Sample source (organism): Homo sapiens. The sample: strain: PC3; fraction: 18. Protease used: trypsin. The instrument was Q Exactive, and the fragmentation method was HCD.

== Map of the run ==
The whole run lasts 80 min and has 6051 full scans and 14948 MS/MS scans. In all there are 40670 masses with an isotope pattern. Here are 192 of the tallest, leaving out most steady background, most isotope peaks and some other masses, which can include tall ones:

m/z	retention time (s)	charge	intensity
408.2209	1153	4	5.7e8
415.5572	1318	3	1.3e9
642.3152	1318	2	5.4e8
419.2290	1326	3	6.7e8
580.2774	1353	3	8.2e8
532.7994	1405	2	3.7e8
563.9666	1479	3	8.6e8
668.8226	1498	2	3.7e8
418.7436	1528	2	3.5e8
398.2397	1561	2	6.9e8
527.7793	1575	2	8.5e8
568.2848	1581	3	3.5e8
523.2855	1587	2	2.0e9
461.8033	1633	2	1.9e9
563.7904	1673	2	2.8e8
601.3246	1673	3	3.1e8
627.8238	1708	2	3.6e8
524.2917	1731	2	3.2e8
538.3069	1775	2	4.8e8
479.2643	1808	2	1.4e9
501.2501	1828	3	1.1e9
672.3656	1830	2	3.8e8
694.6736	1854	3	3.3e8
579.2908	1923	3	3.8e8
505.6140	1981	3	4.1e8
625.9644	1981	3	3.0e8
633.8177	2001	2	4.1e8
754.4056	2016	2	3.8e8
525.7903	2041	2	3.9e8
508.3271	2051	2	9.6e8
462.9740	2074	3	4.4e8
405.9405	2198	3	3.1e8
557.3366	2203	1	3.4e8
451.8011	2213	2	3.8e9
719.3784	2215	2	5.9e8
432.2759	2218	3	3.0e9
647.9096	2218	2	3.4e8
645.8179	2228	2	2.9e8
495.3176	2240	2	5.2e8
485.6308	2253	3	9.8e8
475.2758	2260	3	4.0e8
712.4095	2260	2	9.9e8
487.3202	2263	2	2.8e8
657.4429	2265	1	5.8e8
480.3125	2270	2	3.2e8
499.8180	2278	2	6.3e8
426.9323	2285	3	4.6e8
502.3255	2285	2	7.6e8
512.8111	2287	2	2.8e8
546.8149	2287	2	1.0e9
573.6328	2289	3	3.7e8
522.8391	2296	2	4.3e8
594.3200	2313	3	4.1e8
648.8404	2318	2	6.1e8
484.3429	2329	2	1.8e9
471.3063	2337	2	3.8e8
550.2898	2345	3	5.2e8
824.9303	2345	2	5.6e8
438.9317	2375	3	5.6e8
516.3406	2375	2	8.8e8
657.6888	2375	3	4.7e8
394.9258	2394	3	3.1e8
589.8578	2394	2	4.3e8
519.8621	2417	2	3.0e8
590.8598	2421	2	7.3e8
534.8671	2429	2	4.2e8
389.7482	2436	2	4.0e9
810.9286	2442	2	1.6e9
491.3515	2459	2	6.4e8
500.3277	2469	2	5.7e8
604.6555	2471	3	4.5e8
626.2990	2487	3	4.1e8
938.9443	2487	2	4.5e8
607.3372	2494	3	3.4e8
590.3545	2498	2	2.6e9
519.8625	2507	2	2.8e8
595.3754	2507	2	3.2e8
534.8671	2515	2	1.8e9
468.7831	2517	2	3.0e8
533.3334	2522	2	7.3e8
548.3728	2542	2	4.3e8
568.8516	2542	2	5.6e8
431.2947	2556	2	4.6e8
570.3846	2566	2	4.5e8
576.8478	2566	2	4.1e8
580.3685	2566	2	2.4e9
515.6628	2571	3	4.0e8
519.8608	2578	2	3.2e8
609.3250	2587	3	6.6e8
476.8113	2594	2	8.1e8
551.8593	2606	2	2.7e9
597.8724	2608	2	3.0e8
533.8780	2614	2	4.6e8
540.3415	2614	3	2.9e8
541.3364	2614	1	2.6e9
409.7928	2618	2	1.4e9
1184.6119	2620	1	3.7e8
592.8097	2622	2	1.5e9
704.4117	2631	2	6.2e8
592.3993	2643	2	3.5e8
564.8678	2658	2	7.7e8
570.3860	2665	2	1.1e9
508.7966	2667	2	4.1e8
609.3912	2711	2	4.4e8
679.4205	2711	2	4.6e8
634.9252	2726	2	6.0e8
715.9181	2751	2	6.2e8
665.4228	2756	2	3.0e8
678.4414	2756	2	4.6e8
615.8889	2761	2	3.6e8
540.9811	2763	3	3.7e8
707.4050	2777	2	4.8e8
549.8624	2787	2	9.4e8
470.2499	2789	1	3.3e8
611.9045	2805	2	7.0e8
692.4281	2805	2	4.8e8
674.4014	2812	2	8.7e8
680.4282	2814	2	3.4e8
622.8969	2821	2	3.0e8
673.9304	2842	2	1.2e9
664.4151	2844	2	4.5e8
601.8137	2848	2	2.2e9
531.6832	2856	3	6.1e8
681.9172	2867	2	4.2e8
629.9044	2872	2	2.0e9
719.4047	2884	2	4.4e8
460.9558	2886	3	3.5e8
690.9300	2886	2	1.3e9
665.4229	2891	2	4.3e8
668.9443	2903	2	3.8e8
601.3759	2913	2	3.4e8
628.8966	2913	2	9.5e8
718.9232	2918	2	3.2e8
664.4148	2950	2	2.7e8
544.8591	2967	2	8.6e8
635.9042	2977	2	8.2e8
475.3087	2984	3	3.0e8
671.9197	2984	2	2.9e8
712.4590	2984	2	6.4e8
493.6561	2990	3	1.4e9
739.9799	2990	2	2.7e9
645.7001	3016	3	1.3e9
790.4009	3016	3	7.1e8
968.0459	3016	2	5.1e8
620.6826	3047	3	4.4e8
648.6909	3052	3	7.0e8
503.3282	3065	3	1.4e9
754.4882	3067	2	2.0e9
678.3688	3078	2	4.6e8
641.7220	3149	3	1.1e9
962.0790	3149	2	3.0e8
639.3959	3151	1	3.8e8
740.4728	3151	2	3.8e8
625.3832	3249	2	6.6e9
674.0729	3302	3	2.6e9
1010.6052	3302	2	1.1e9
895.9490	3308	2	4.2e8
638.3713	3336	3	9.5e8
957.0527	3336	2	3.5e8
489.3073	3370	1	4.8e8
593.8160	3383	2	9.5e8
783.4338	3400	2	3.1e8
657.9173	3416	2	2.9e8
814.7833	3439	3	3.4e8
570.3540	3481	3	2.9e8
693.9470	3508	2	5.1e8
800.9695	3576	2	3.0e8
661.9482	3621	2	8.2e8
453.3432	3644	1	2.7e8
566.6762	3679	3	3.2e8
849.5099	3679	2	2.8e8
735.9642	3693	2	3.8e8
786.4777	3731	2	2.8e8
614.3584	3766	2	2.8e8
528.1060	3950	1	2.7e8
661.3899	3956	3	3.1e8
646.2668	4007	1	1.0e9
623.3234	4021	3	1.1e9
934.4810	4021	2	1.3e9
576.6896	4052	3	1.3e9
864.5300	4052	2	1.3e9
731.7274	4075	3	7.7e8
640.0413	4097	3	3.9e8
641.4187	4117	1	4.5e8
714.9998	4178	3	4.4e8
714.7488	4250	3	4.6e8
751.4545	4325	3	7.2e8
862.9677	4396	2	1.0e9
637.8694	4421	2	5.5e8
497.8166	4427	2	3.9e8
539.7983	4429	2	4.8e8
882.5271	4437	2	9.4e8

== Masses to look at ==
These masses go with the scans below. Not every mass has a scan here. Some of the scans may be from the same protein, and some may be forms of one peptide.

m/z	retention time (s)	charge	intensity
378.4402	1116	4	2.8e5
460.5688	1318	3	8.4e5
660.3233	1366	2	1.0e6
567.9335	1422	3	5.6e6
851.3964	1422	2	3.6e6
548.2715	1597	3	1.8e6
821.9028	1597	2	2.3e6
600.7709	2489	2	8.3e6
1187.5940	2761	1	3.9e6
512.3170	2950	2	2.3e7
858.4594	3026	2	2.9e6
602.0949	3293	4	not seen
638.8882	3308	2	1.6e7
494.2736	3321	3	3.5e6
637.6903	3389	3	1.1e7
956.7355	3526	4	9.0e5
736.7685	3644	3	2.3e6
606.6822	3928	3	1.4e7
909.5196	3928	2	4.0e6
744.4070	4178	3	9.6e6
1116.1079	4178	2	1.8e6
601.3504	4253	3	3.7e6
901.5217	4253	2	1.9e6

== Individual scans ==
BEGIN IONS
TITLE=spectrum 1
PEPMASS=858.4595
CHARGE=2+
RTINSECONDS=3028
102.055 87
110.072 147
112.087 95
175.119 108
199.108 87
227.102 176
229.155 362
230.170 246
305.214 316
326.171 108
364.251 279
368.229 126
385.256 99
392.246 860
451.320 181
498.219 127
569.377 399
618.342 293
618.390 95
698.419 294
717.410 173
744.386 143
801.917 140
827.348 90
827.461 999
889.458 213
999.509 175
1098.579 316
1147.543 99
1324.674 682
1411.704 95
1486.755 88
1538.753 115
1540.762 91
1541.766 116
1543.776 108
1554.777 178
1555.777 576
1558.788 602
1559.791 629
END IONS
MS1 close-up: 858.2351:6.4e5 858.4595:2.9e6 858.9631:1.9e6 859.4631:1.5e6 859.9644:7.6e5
Peptide: (+304.21)-SPEVGDEEALRPL
ID confidence: very strong
Source protein: Nestin (NES, P48681)
Peak assignments:
y7	827.461
b1	392.246
y12	1324.674
y5	569.377
y2	229.155
intact tag	305.214
y10	1098.579
y6	698.419
b3	618.342
a1	364.251
b6	889.458
PE internal	227.102
y9	999.509
b4	717.410
b11^2	744.386
PEVGD internal	498.219
y3-17	368.229
PEV internal	326.171
y3	385.256
b8	1147.543
immonium R-17	112.087
immonium E	102.055
PE-28 internal	199.108

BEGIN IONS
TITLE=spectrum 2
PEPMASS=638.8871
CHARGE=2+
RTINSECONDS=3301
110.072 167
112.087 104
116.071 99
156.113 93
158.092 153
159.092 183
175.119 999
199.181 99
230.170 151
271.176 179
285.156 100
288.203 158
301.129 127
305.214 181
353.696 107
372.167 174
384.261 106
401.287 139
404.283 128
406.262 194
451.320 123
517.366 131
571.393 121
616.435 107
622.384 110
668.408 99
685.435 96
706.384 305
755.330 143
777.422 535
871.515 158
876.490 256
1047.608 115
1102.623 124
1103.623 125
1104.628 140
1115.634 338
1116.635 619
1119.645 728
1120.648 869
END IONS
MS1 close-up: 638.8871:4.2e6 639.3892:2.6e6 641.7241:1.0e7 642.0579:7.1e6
Peptide: (+304.21)-TWNAVLLR
ID confidence: very strong
Source protein: UDP-glucose 4-epimerase (GALE, Q14376)
Peak assignments:
y1	175.119
b4	777.422
b3	706.384
b5	876.490
b1	406.262
immonium W	159.092
intact tag	305.214
y2-17	271.176
WNA internal	372.167
y7	871.515
y2	288.203
y1-17	158.092
y3	401.287
WN internal	301.129
y5	571.393
y3-17	384.261
immonium R-17	112.087
NAV internal	285.156
y6-17	668.408
y6	685.435

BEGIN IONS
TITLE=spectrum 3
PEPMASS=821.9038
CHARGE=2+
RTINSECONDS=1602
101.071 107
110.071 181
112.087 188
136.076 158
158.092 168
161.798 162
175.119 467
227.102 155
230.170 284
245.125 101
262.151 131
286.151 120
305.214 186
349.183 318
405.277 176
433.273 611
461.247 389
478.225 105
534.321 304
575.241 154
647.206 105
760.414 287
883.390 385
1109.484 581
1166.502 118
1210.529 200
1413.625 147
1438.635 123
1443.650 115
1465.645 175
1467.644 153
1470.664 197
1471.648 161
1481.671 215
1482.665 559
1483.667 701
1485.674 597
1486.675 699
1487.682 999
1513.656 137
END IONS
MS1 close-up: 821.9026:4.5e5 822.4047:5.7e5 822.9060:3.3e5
Peptide: (+304.21)-QTPEYQNESSR
ID confidence: very strong
Source protein: Lysosomal acid phosphatase (ACP2, P11117)
Peak assignments:
b1	433.273
y9	1109.484
y1	175.119
y7	883.390
y3	349.183
b2	534.321
b4	760.414
y10	1210.529
immonium R-17	112.087
intact tag	305.214
a1	405.277
y1-17	158.092
immonium Y	136.076
y5-17	575.241
y2	262.151
immonium Q	101.071
y4	478.225
y2-17	245.125

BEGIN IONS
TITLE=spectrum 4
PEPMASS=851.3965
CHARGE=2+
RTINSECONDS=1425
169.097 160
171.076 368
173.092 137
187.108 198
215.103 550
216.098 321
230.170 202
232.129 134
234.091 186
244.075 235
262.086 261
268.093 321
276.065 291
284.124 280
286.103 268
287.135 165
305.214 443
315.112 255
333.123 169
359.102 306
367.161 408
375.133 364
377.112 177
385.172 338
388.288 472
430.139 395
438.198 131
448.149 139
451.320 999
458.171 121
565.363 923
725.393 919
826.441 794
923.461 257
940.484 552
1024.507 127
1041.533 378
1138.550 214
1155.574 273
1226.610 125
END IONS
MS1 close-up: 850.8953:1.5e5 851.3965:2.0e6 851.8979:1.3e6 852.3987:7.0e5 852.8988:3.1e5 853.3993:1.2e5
Peptide: VDC(+57.02)TANTNTC(+57.02)NK(+304.21)
ID confidence: very strong
Source protein: Protein disulfide-isomerase A3 (PDIA3, P30101)
Peak assignments:
y1	451.320
y2	565.363
y3	725.393
y4	826.441
y5	940.484
b2	215.103
intact tag	305.214
y6	1041.533
b3	375.133
NT internal	216.098
DC(+57.02)T-18 internal	359.102
DC(+57.02) internal	276.065
y7	1155.574
C(+57.02)T internal	262.086
y5-17	923.461
C(+57.02)TA-18 internal	315.112
C(+57.02)T-18 internal	244.075
y7-17	1138.550
a2	187.108
C(+57.02)T-28 internal	234.091
DC(+57.02)T internal	377.112
C(+57.02)TA internal	333.123
TAN internal	287.135
DC(+57.02)TA internal	448.149
TA internal	173.092
y6-17	1024.507
y8	1226.610
b4-18	458.171

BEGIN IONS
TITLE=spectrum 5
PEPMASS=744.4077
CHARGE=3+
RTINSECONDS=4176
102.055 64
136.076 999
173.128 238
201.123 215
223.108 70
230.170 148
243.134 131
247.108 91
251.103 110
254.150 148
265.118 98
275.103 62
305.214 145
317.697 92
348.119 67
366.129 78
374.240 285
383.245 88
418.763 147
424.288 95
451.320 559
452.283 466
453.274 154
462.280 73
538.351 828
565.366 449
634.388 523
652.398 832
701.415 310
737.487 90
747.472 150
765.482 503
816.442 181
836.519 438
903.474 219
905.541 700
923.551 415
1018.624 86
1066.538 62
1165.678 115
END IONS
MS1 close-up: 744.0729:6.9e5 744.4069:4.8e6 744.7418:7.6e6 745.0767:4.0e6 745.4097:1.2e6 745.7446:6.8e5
Peptide: (+304.21)-FISLASLEYSDYSK(+304.21)
ID confidence: very strong
Source protein: Translation initiation factor eIF2B subunit alpha (EIF2B1, Q14232)
Peak assignments:
immonium Y	136.076
b3	652.398
y2	538.351
b6-18	905.541
y1	451.320
b3-18	634.388
b4	765.482
b1	452.283
b2	565.366
b5	836.519
b6	923.551
y3	701.415
IS-28 internal	173.128
y5	903.474
IS internal	201.123
y4	816.442
b4-18	747.472
intact tag	305.214
LE internal	243.134
b8	1165.678
YS internal	251.103
a1	424.288
a4	737.487
b7-18	1018.624
YSD internal	366.129
YS-28 internal	223.108
YSD-18 internal	348.119
immonium E	102.055
y6	1066.538

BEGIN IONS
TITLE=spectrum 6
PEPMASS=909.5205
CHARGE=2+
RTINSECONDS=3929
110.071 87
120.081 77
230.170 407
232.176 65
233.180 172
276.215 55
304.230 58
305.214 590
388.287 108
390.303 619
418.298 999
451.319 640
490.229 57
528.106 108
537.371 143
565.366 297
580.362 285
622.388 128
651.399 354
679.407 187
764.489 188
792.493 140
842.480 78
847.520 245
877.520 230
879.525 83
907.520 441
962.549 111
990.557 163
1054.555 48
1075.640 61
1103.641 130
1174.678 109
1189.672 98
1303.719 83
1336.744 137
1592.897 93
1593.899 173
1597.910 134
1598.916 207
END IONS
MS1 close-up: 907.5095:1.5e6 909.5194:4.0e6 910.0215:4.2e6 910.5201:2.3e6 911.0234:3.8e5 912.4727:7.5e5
Peptide: (+304.21)-IFGGLDM(+15.99)LAEK(+304.21)
ID confidence: very strong
Source protein: Acidic leucine-rich nuclear phosphoprotein 32 family member B (ANP32B, Q92688)
Peak assignments:
b1	418.298
y1	451.319
a1	390.303
intact tag	305.214
b6	907.520
y3	651.399
b2	565.366
y2	580.362
y5-64	847.520
precursor-64^2	877.520
y4	764.489
b4	679.407
b7-64	990.557
a2	537.371
b5	792.493
y10-64	1336.744
b8-64	1103.641
b3	622.388
y6-64	962.549
b9-64	1174.678
y9-64	1189.672
a6	879.525
b10-64	1303.719
immonium F	120.081
b7	1054.555

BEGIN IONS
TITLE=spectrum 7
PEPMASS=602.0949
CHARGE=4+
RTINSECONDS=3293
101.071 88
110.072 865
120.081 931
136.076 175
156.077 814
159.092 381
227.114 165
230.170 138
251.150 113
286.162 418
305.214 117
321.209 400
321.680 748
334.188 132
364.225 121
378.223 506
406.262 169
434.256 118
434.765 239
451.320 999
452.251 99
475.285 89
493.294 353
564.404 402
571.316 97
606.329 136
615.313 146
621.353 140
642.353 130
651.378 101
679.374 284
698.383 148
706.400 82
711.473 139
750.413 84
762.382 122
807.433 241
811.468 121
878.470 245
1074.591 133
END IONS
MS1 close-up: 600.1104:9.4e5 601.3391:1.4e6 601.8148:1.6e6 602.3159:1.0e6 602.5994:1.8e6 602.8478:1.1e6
Peptide: (+304.21)-TSWAGAPVHLGQGQFLK(+304.21)
ID confidence: very strong
Source protein: Nestin (NES, P48681)
Peak assignments:
y1	451.320
immonium F	120.081
immonium H	110.072
y2	564.404
immonium W	159.092
b2	493.294
b3	679.374
b6	878.470
b5	807.433
b1	406.262
y3	711.473
b9^2	606.329
b8	1074.591
PVH internal	334.188
intact tag	305.214
HL internal	251.150
a3	651.378
b2-18	475.285
immonium Q	101.071
b4	750.413

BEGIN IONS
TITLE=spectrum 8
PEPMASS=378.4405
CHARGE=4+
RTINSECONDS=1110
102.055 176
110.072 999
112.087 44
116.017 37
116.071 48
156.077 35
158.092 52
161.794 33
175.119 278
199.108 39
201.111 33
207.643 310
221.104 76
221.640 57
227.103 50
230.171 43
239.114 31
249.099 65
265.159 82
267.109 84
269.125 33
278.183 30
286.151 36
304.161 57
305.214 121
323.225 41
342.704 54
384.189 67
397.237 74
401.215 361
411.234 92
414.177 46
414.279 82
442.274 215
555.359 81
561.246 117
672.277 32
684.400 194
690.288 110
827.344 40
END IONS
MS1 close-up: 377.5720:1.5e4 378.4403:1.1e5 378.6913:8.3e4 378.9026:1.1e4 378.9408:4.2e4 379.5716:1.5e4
Peptide: (+304.21)-HLEHEC(+57.02)PER
ID confidence: very strong
Source protein: TNF receptor-associated factor 2 (TRAF2, Q12933)
Peak assignments:
immonium H	110.072
y3	401.215
y1	175.119
b1	442.274
b3	684.400
immonium E	102.055
intact tag	305.214
y4	561.246
y5	690.288
b4^2	411.234
EH internal	267.109
a1	414.279
b2	555.359
y3-17	384.189
EH-18 internal	249.099
b1^2	221.640
y2	304.161
b3^2	342.704
y1-17	158.092
PE internal	227.103
y6^2	414.177
immonium R-17	112.087
y6	827.344
PE-28 internal	199.108
y2-18	286.151
y3^2	201.111
y5-18	672.277
EH-28 internal	239.114
b2^2	278.183

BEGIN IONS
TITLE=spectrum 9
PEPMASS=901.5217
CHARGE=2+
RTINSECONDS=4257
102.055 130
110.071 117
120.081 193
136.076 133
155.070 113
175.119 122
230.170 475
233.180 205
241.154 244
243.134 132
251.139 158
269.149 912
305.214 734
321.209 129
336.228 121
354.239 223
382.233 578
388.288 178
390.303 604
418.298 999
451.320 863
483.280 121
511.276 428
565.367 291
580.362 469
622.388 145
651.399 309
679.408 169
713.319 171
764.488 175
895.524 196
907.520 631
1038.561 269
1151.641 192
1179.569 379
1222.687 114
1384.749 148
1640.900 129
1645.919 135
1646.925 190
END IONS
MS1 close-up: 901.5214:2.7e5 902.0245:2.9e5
Against scan 6, this peptide measures about 16.00 Da lighter. Recurring here: scan 6's b2, b3, b4, b6, y1, y2, y3 and y4. Shifted by that mass: that scan's b7 to 1038.561.
Peptide: (+304.21)-IFGGLDMLAEK(+304.21)
ID confidence: very strong
Source protein: Acidic leucine-rich nuclear phosphoprotein 32 family member B (ANP32B, Q92688)
Peak assignments:
b1	418.298
y1	451.320
intact tag	305.214
b6	907.520
a1	390.303
y2	580.362
y3	651.399
b2	565.367
b7	1038.561
y5	895.524
immonium F	120.081
b8	1151.641
y4	764.488
b4	679.408
y10	1384.749
b3	622.388
immonium E	102.055
b9	1222.687

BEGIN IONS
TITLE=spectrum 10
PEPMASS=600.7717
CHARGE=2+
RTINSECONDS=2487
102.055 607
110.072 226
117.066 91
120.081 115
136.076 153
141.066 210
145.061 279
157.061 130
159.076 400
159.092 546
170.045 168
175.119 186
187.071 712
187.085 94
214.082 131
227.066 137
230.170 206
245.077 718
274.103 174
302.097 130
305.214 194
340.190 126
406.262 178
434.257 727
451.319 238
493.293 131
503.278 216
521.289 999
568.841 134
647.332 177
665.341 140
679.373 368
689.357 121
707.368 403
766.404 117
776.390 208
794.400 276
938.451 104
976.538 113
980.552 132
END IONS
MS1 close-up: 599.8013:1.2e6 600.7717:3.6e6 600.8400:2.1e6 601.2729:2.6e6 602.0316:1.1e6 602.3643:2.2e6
Peptide: (+304.21)-ESWSSGED
ID confidence: moderate
Source protein: Nestin (NES, P48681), if the peptide is right
Peak assignments:
b2	521.289
b1	434.257
y2-18	245.077
GE internal	187.071
immonium E	102.055
immonium W	159.092
b3	707.368
GE-28 internal	159.076
a3	679.373
SG internal	145.061
b4	794.400
b2-18	503.278
b4-18	776.390
intact tag	305.214
a1	406.262
SGE internal	274.103
a2	493.293
y3-18	302.097
b3-18	689.357
a4	766.404
b6	938.451
SG-28 internal	117.066

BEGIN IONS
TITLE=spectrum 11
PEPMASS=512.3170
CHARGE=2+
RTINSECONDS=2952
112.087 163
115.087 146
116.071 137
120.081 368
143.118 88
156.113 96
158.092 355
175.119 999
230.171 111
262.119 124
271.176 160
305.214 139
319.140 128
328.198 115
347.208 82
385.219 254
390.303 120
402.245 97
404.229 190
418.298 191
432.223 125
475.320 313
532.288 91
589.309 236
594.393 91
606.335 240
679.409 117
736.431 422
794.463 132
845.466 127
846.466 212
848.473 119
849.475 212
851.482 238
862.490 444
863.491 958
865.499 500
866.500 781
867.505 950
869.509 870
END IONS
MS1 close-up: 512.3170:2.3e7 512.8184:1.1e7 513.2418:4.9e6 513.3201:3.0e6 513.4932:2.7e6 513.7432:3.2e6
Peptide: (+304.21)-LGFGGLR
ID confidence: very strong
Source protein: Chronophin (PDXP, Q96GD0)
Peak assignments:
y1	175.119
b5	736.431
immonium F	120.081
y1-17	158.092
b2	475.320
y4-17	385.219
y6	606.335
y6-17	589.309
b1	418.298
immonium R-17	112.087
y2-17	271.176
intact tag	305.214
GFGG internal	319.140
GFG internal	262.119
a1	390.303
b4	679.409
y3-17	328.198
y4	402.245
a3	594.393
y5-17	532.288

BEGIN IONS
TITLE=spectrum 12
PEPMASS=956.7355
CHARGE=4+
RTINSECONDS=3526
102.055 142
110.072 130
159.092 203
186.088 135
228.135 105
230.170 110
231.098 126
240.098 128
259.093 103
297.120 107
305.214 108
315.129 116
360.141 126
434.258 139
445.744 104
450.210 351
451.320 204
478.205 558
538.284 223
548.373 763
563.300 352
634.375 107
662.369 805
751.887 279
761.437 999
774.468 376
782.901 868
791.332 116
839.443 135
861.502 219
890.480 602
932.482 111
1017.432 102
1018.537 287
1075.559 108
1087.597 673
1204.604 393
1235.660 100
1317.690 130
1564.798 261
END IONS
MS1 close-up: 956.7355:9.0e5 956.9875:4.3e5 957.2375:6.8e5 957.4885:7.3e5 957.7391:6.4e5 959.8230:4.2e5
Peptide: (+304.21)-EEVVEQGELNATEEVWIPGEGHPESPEPK(+304.21)
ID confidence: very strong
Source protein: Nestin (NES, P48681)
Peak assignments:
b4	761.437
y12^2	782.901
b3	662.369
y2	548.373
y7	1087.597
b5	890.480
PGEGH internal	478.205
b8	1204.604
y4	774.468
b2	563.300
b6	1018.537
y12	1564.798
y5	861.502
y1	451.320
immonium W	159.092
immonium E	102.055
b1	434.258
QG internal	186.088
y13^2	839.443
b9	1317.690
immonium H	110.072
TE internal	231.098
TEE internal	360.141
EQG internal	315.129
y14^2	932.482
intact tag	305.214
b7	1075.559
EQG-18 internal	297.120
a3	634.375
LN internal	228.135
EE internal	259.093

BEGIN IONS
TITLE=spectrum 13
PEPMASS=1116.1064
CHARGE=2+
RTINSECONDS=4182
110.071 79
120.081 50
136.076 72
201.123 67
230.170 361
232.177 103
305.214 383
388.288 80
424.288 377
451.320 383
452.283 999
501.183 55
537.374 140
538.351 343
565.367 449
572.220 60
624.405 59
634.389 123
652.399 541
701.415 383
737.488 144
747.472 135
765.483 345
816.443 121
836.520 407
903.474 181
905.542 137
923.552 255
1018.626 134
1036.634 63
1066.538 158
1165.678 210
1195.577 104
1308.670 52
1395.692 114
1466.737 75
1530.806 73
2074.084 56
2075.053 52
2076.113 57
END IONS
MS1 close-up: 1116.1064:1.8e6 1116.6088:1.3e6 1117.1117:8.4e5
The same neutral mass as scan 5, in a different charge state and at about the same time. Shared peaks include scan 5's b6, b8, y1, y2, y3, y4, y5 and y6.
Peptide: (+304.21)-FISLASLEYSDYSK(+304.21)
ID confidence: very strong
Source protein: Translation initiation factor eIF2B subunit alpha (EIF2B1, Q14232)
Peak assignments:
b1	452.283
b3	652.399
b2	565.367
b5	836.520
y1	451.320
intact tag	305.214
y3	701.415
a1	424.288
b4	765.483
y2	538.351
b6	923.552
b8	1165.678
y5	903.474
y6	1066.538
a4	737.488
a2	537.374
b6-18	905.542
b4-18	747.472
b7-18	1018.626
b3-18	634.389
y4	816.443
y9	1395.692
y7	1195.577
y10	1466.737
b11	1530.806
immonium Y	136.076
IS internal	201.123
b7	1036.634
a3	624.405
y8	1308.670
immonium F	120.081

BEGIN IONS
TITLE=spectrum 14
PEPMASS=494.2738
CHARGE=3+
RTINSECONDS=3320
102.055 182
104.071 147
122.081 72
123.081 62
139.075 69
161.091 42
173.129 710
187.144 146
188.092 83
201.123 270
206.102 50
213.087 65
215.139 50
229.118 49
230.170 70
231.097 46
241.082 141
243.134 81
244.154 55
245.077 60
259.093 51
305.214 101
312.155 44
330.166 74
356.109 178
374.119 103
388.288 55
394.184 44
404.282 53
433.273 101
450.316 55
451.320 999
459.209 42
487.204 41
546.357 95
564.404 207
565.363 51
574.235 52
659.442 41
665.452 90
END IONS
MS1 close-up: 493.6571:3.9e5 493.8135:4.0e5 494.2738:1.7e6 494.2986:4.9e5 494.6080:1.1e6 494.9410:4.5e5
Peptide: SLEEDLETLK(+304.21)
ID confidence: very strong
Source protein: Nestin (NES, P48681)
Peak assignments:
y1	451.320
a2	173.129
b2	201.123
y2	564.404
immonium E	102.055
EED-18 internal	356.109
TL-28 internal	187.144
EE-18 internal	241.082
EED internal	374.119
intact tag	305.214
y3	665.452
LE internal	243.134
b3	330.166
ET-18 internal	213.087
ED internal	245.077
b5	574.235
EE internal	259.093
TL internal	215.139
DL internal	229.118
ET internal	231.097
b3-18	312.155
b4	459.209
LEED internal	487.204

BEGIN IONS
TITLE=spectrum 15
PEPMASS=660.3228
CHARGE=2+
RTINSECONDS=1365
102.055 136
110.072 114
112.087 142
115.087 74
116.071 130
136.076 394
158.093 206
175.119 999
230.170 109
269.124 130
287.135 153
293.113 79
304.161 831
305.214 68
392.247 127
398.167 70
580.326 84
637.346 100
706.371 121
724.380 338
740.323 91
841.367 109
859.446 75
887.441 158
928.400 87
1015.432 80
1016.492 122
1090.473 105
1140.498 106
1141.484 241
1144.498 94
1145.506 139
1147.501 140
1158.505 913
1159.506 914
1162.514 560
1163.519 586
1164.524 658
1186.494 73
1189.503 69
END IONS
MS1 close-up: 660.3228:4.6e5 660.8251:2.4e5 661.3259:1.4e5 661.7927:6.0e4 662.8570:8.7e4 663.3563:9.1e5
Peptide: (+304.21)-SSTGSYEER
ID confidence: very strong
Source protein: Fasciculation and elongation protein zeta-2 (FEZ2, Q9UHY8)
Peak assignments:
y1	175.119
y2	304.161
immonium Y	136.076
b5	724.380
y1-17	158.093
b6	887.441
y2-17	287.135
immonium R-17	112.087
immonium E	102.055
b1	392.247
b7	1016.492
b5-18	706.371
y7	841.367
b4	637.346
y6	740.323
y8	928.400
b3	580.326
YE internal	293.113
a6	859.446
intact tag	305.214

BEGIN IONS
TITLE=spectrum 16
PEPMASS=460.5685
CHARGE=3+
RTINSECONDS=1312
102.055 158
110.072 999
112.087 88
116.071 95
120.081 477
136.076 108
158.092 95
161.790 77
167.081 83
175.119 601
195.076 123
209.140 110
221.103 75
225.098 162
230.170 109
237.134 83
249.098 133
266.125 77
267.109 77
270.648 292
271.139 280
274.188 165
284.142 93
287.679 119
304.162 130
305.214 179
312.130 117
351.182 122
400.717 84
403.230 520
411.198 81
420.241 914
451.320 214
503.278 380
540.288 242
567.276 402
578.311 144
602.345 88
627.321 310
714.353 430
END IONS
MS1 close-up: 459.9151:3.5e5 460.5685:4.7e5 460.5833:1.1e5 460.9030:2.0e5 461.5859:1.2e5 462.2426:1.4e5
Peptide: (+304.21)-DM(+15.99)VSSHVER
ID confidence: very strong
Source protein: AFG2-interacting ribosome maturation factor (AIRIM, Q9NX04)
Peak assignments:
immonium H	110.072
b1	420.241
y1	175.119
y3	403.230
y6	714.353
b2	567.276
b2-64	503.278
y5	627.321
y4^2	270.648
y4	540.288
intact tag	305.214
SH internal	225.098
immonium E	102.055
y2	304.162
SSH internal	312.130
HV-28 internal	209.140
y1-17	158.092
b3-64	602.345
immonium R-17	112.087
HV internal	237.134
VSSH internal	411.198

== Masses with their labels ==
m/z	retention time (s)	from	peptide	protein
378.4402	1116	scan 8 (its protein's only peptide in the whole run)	(+304.21)-HLEHEC(+57.02)PER	TRAF2 (rests on one peptide)
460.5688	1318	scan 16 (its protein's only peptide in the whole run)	(+304.21)-DM(+15.99)VSSHVER	AIRIM (rests on one peptide)
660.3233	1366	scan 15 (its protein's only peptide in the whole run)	(+304.21)-SSTGSYEER	FEZ2 (rests on one peptide)
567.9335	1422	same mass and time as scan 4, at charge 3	VDC(+57.02)TANTNTC(+57.02)NK(+304.21)	PDIA3
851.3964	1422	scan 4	VDC(+57.02)TANTNTC(+57.02)NK(+304.21)	PDIA3
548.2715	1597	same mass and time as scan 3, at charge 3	(+304.21)-QTPEYQNESSR	ACP2
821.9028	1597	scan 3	(+304.21)-QTPEYQNESSR	ACP2
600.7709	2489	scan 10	(+304.21)-ESWSSGED (uncertain)	NES, if the peptide is right
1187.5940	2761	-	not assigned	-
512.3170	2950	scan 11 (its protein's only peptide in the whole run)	(+304.21)-LGFGGLR	PDXP (rests on one peptide)
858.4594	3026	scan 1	(+304.21)-SPEVGDEEALRPL	NES
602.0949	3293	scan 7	(+304.21)-TSWAGAPVHLGQGQFLK(+304.21)	NES
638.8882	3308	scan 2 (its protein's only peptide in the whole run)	(+304.21)-TWNAVLLR	GALE (rests on one peptide)
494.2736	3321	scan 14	SLEEDLETLK(+304.21)	NES
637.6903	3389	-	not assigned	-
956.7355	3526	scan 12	(+304.21)-EEVVEQGELNATEEVWIPGEGHPESPEPK(+304.21)	NES
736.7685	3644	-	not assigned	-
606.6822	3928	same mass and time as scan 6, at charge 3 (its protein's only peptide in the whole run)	(+304.21)-IFGGLDM(+15.99)LAEK(+304.21)	ANP32B (rests on one peptide)
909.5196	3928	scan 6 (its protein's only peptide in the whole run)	(+304.21)-IFGGLDM(+15.99)LAEK(+304.21)	ANP32B (rests on one peptide)
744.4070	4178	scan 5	(+304.21)-FISLASLEYSDYSK(+304.21)	EIF2B1
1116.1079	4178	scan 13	(+304.21)-FISLASLEYSDYSK(+304.21)	EIF2B1
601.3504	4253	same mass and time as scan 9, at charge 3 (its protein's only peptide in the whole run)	(+304.21)-IFGGLDMLAEK(+304.21)	ANP32B (rests on one peptide)
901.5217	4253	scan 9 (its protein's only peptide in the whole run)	(+304.21)-IFGGLDMLAEK(+304.21)	ANP32B (rests on one peptide)

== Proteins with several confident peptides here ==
- Scans 1, 7, 12 and 14: 4 peptides of Nestin (NES, P48681). These scans cover residues 578-587, 680-692, 992-1020 and 1589-1605 of its 1621 residues. Scan 10 may belong here too.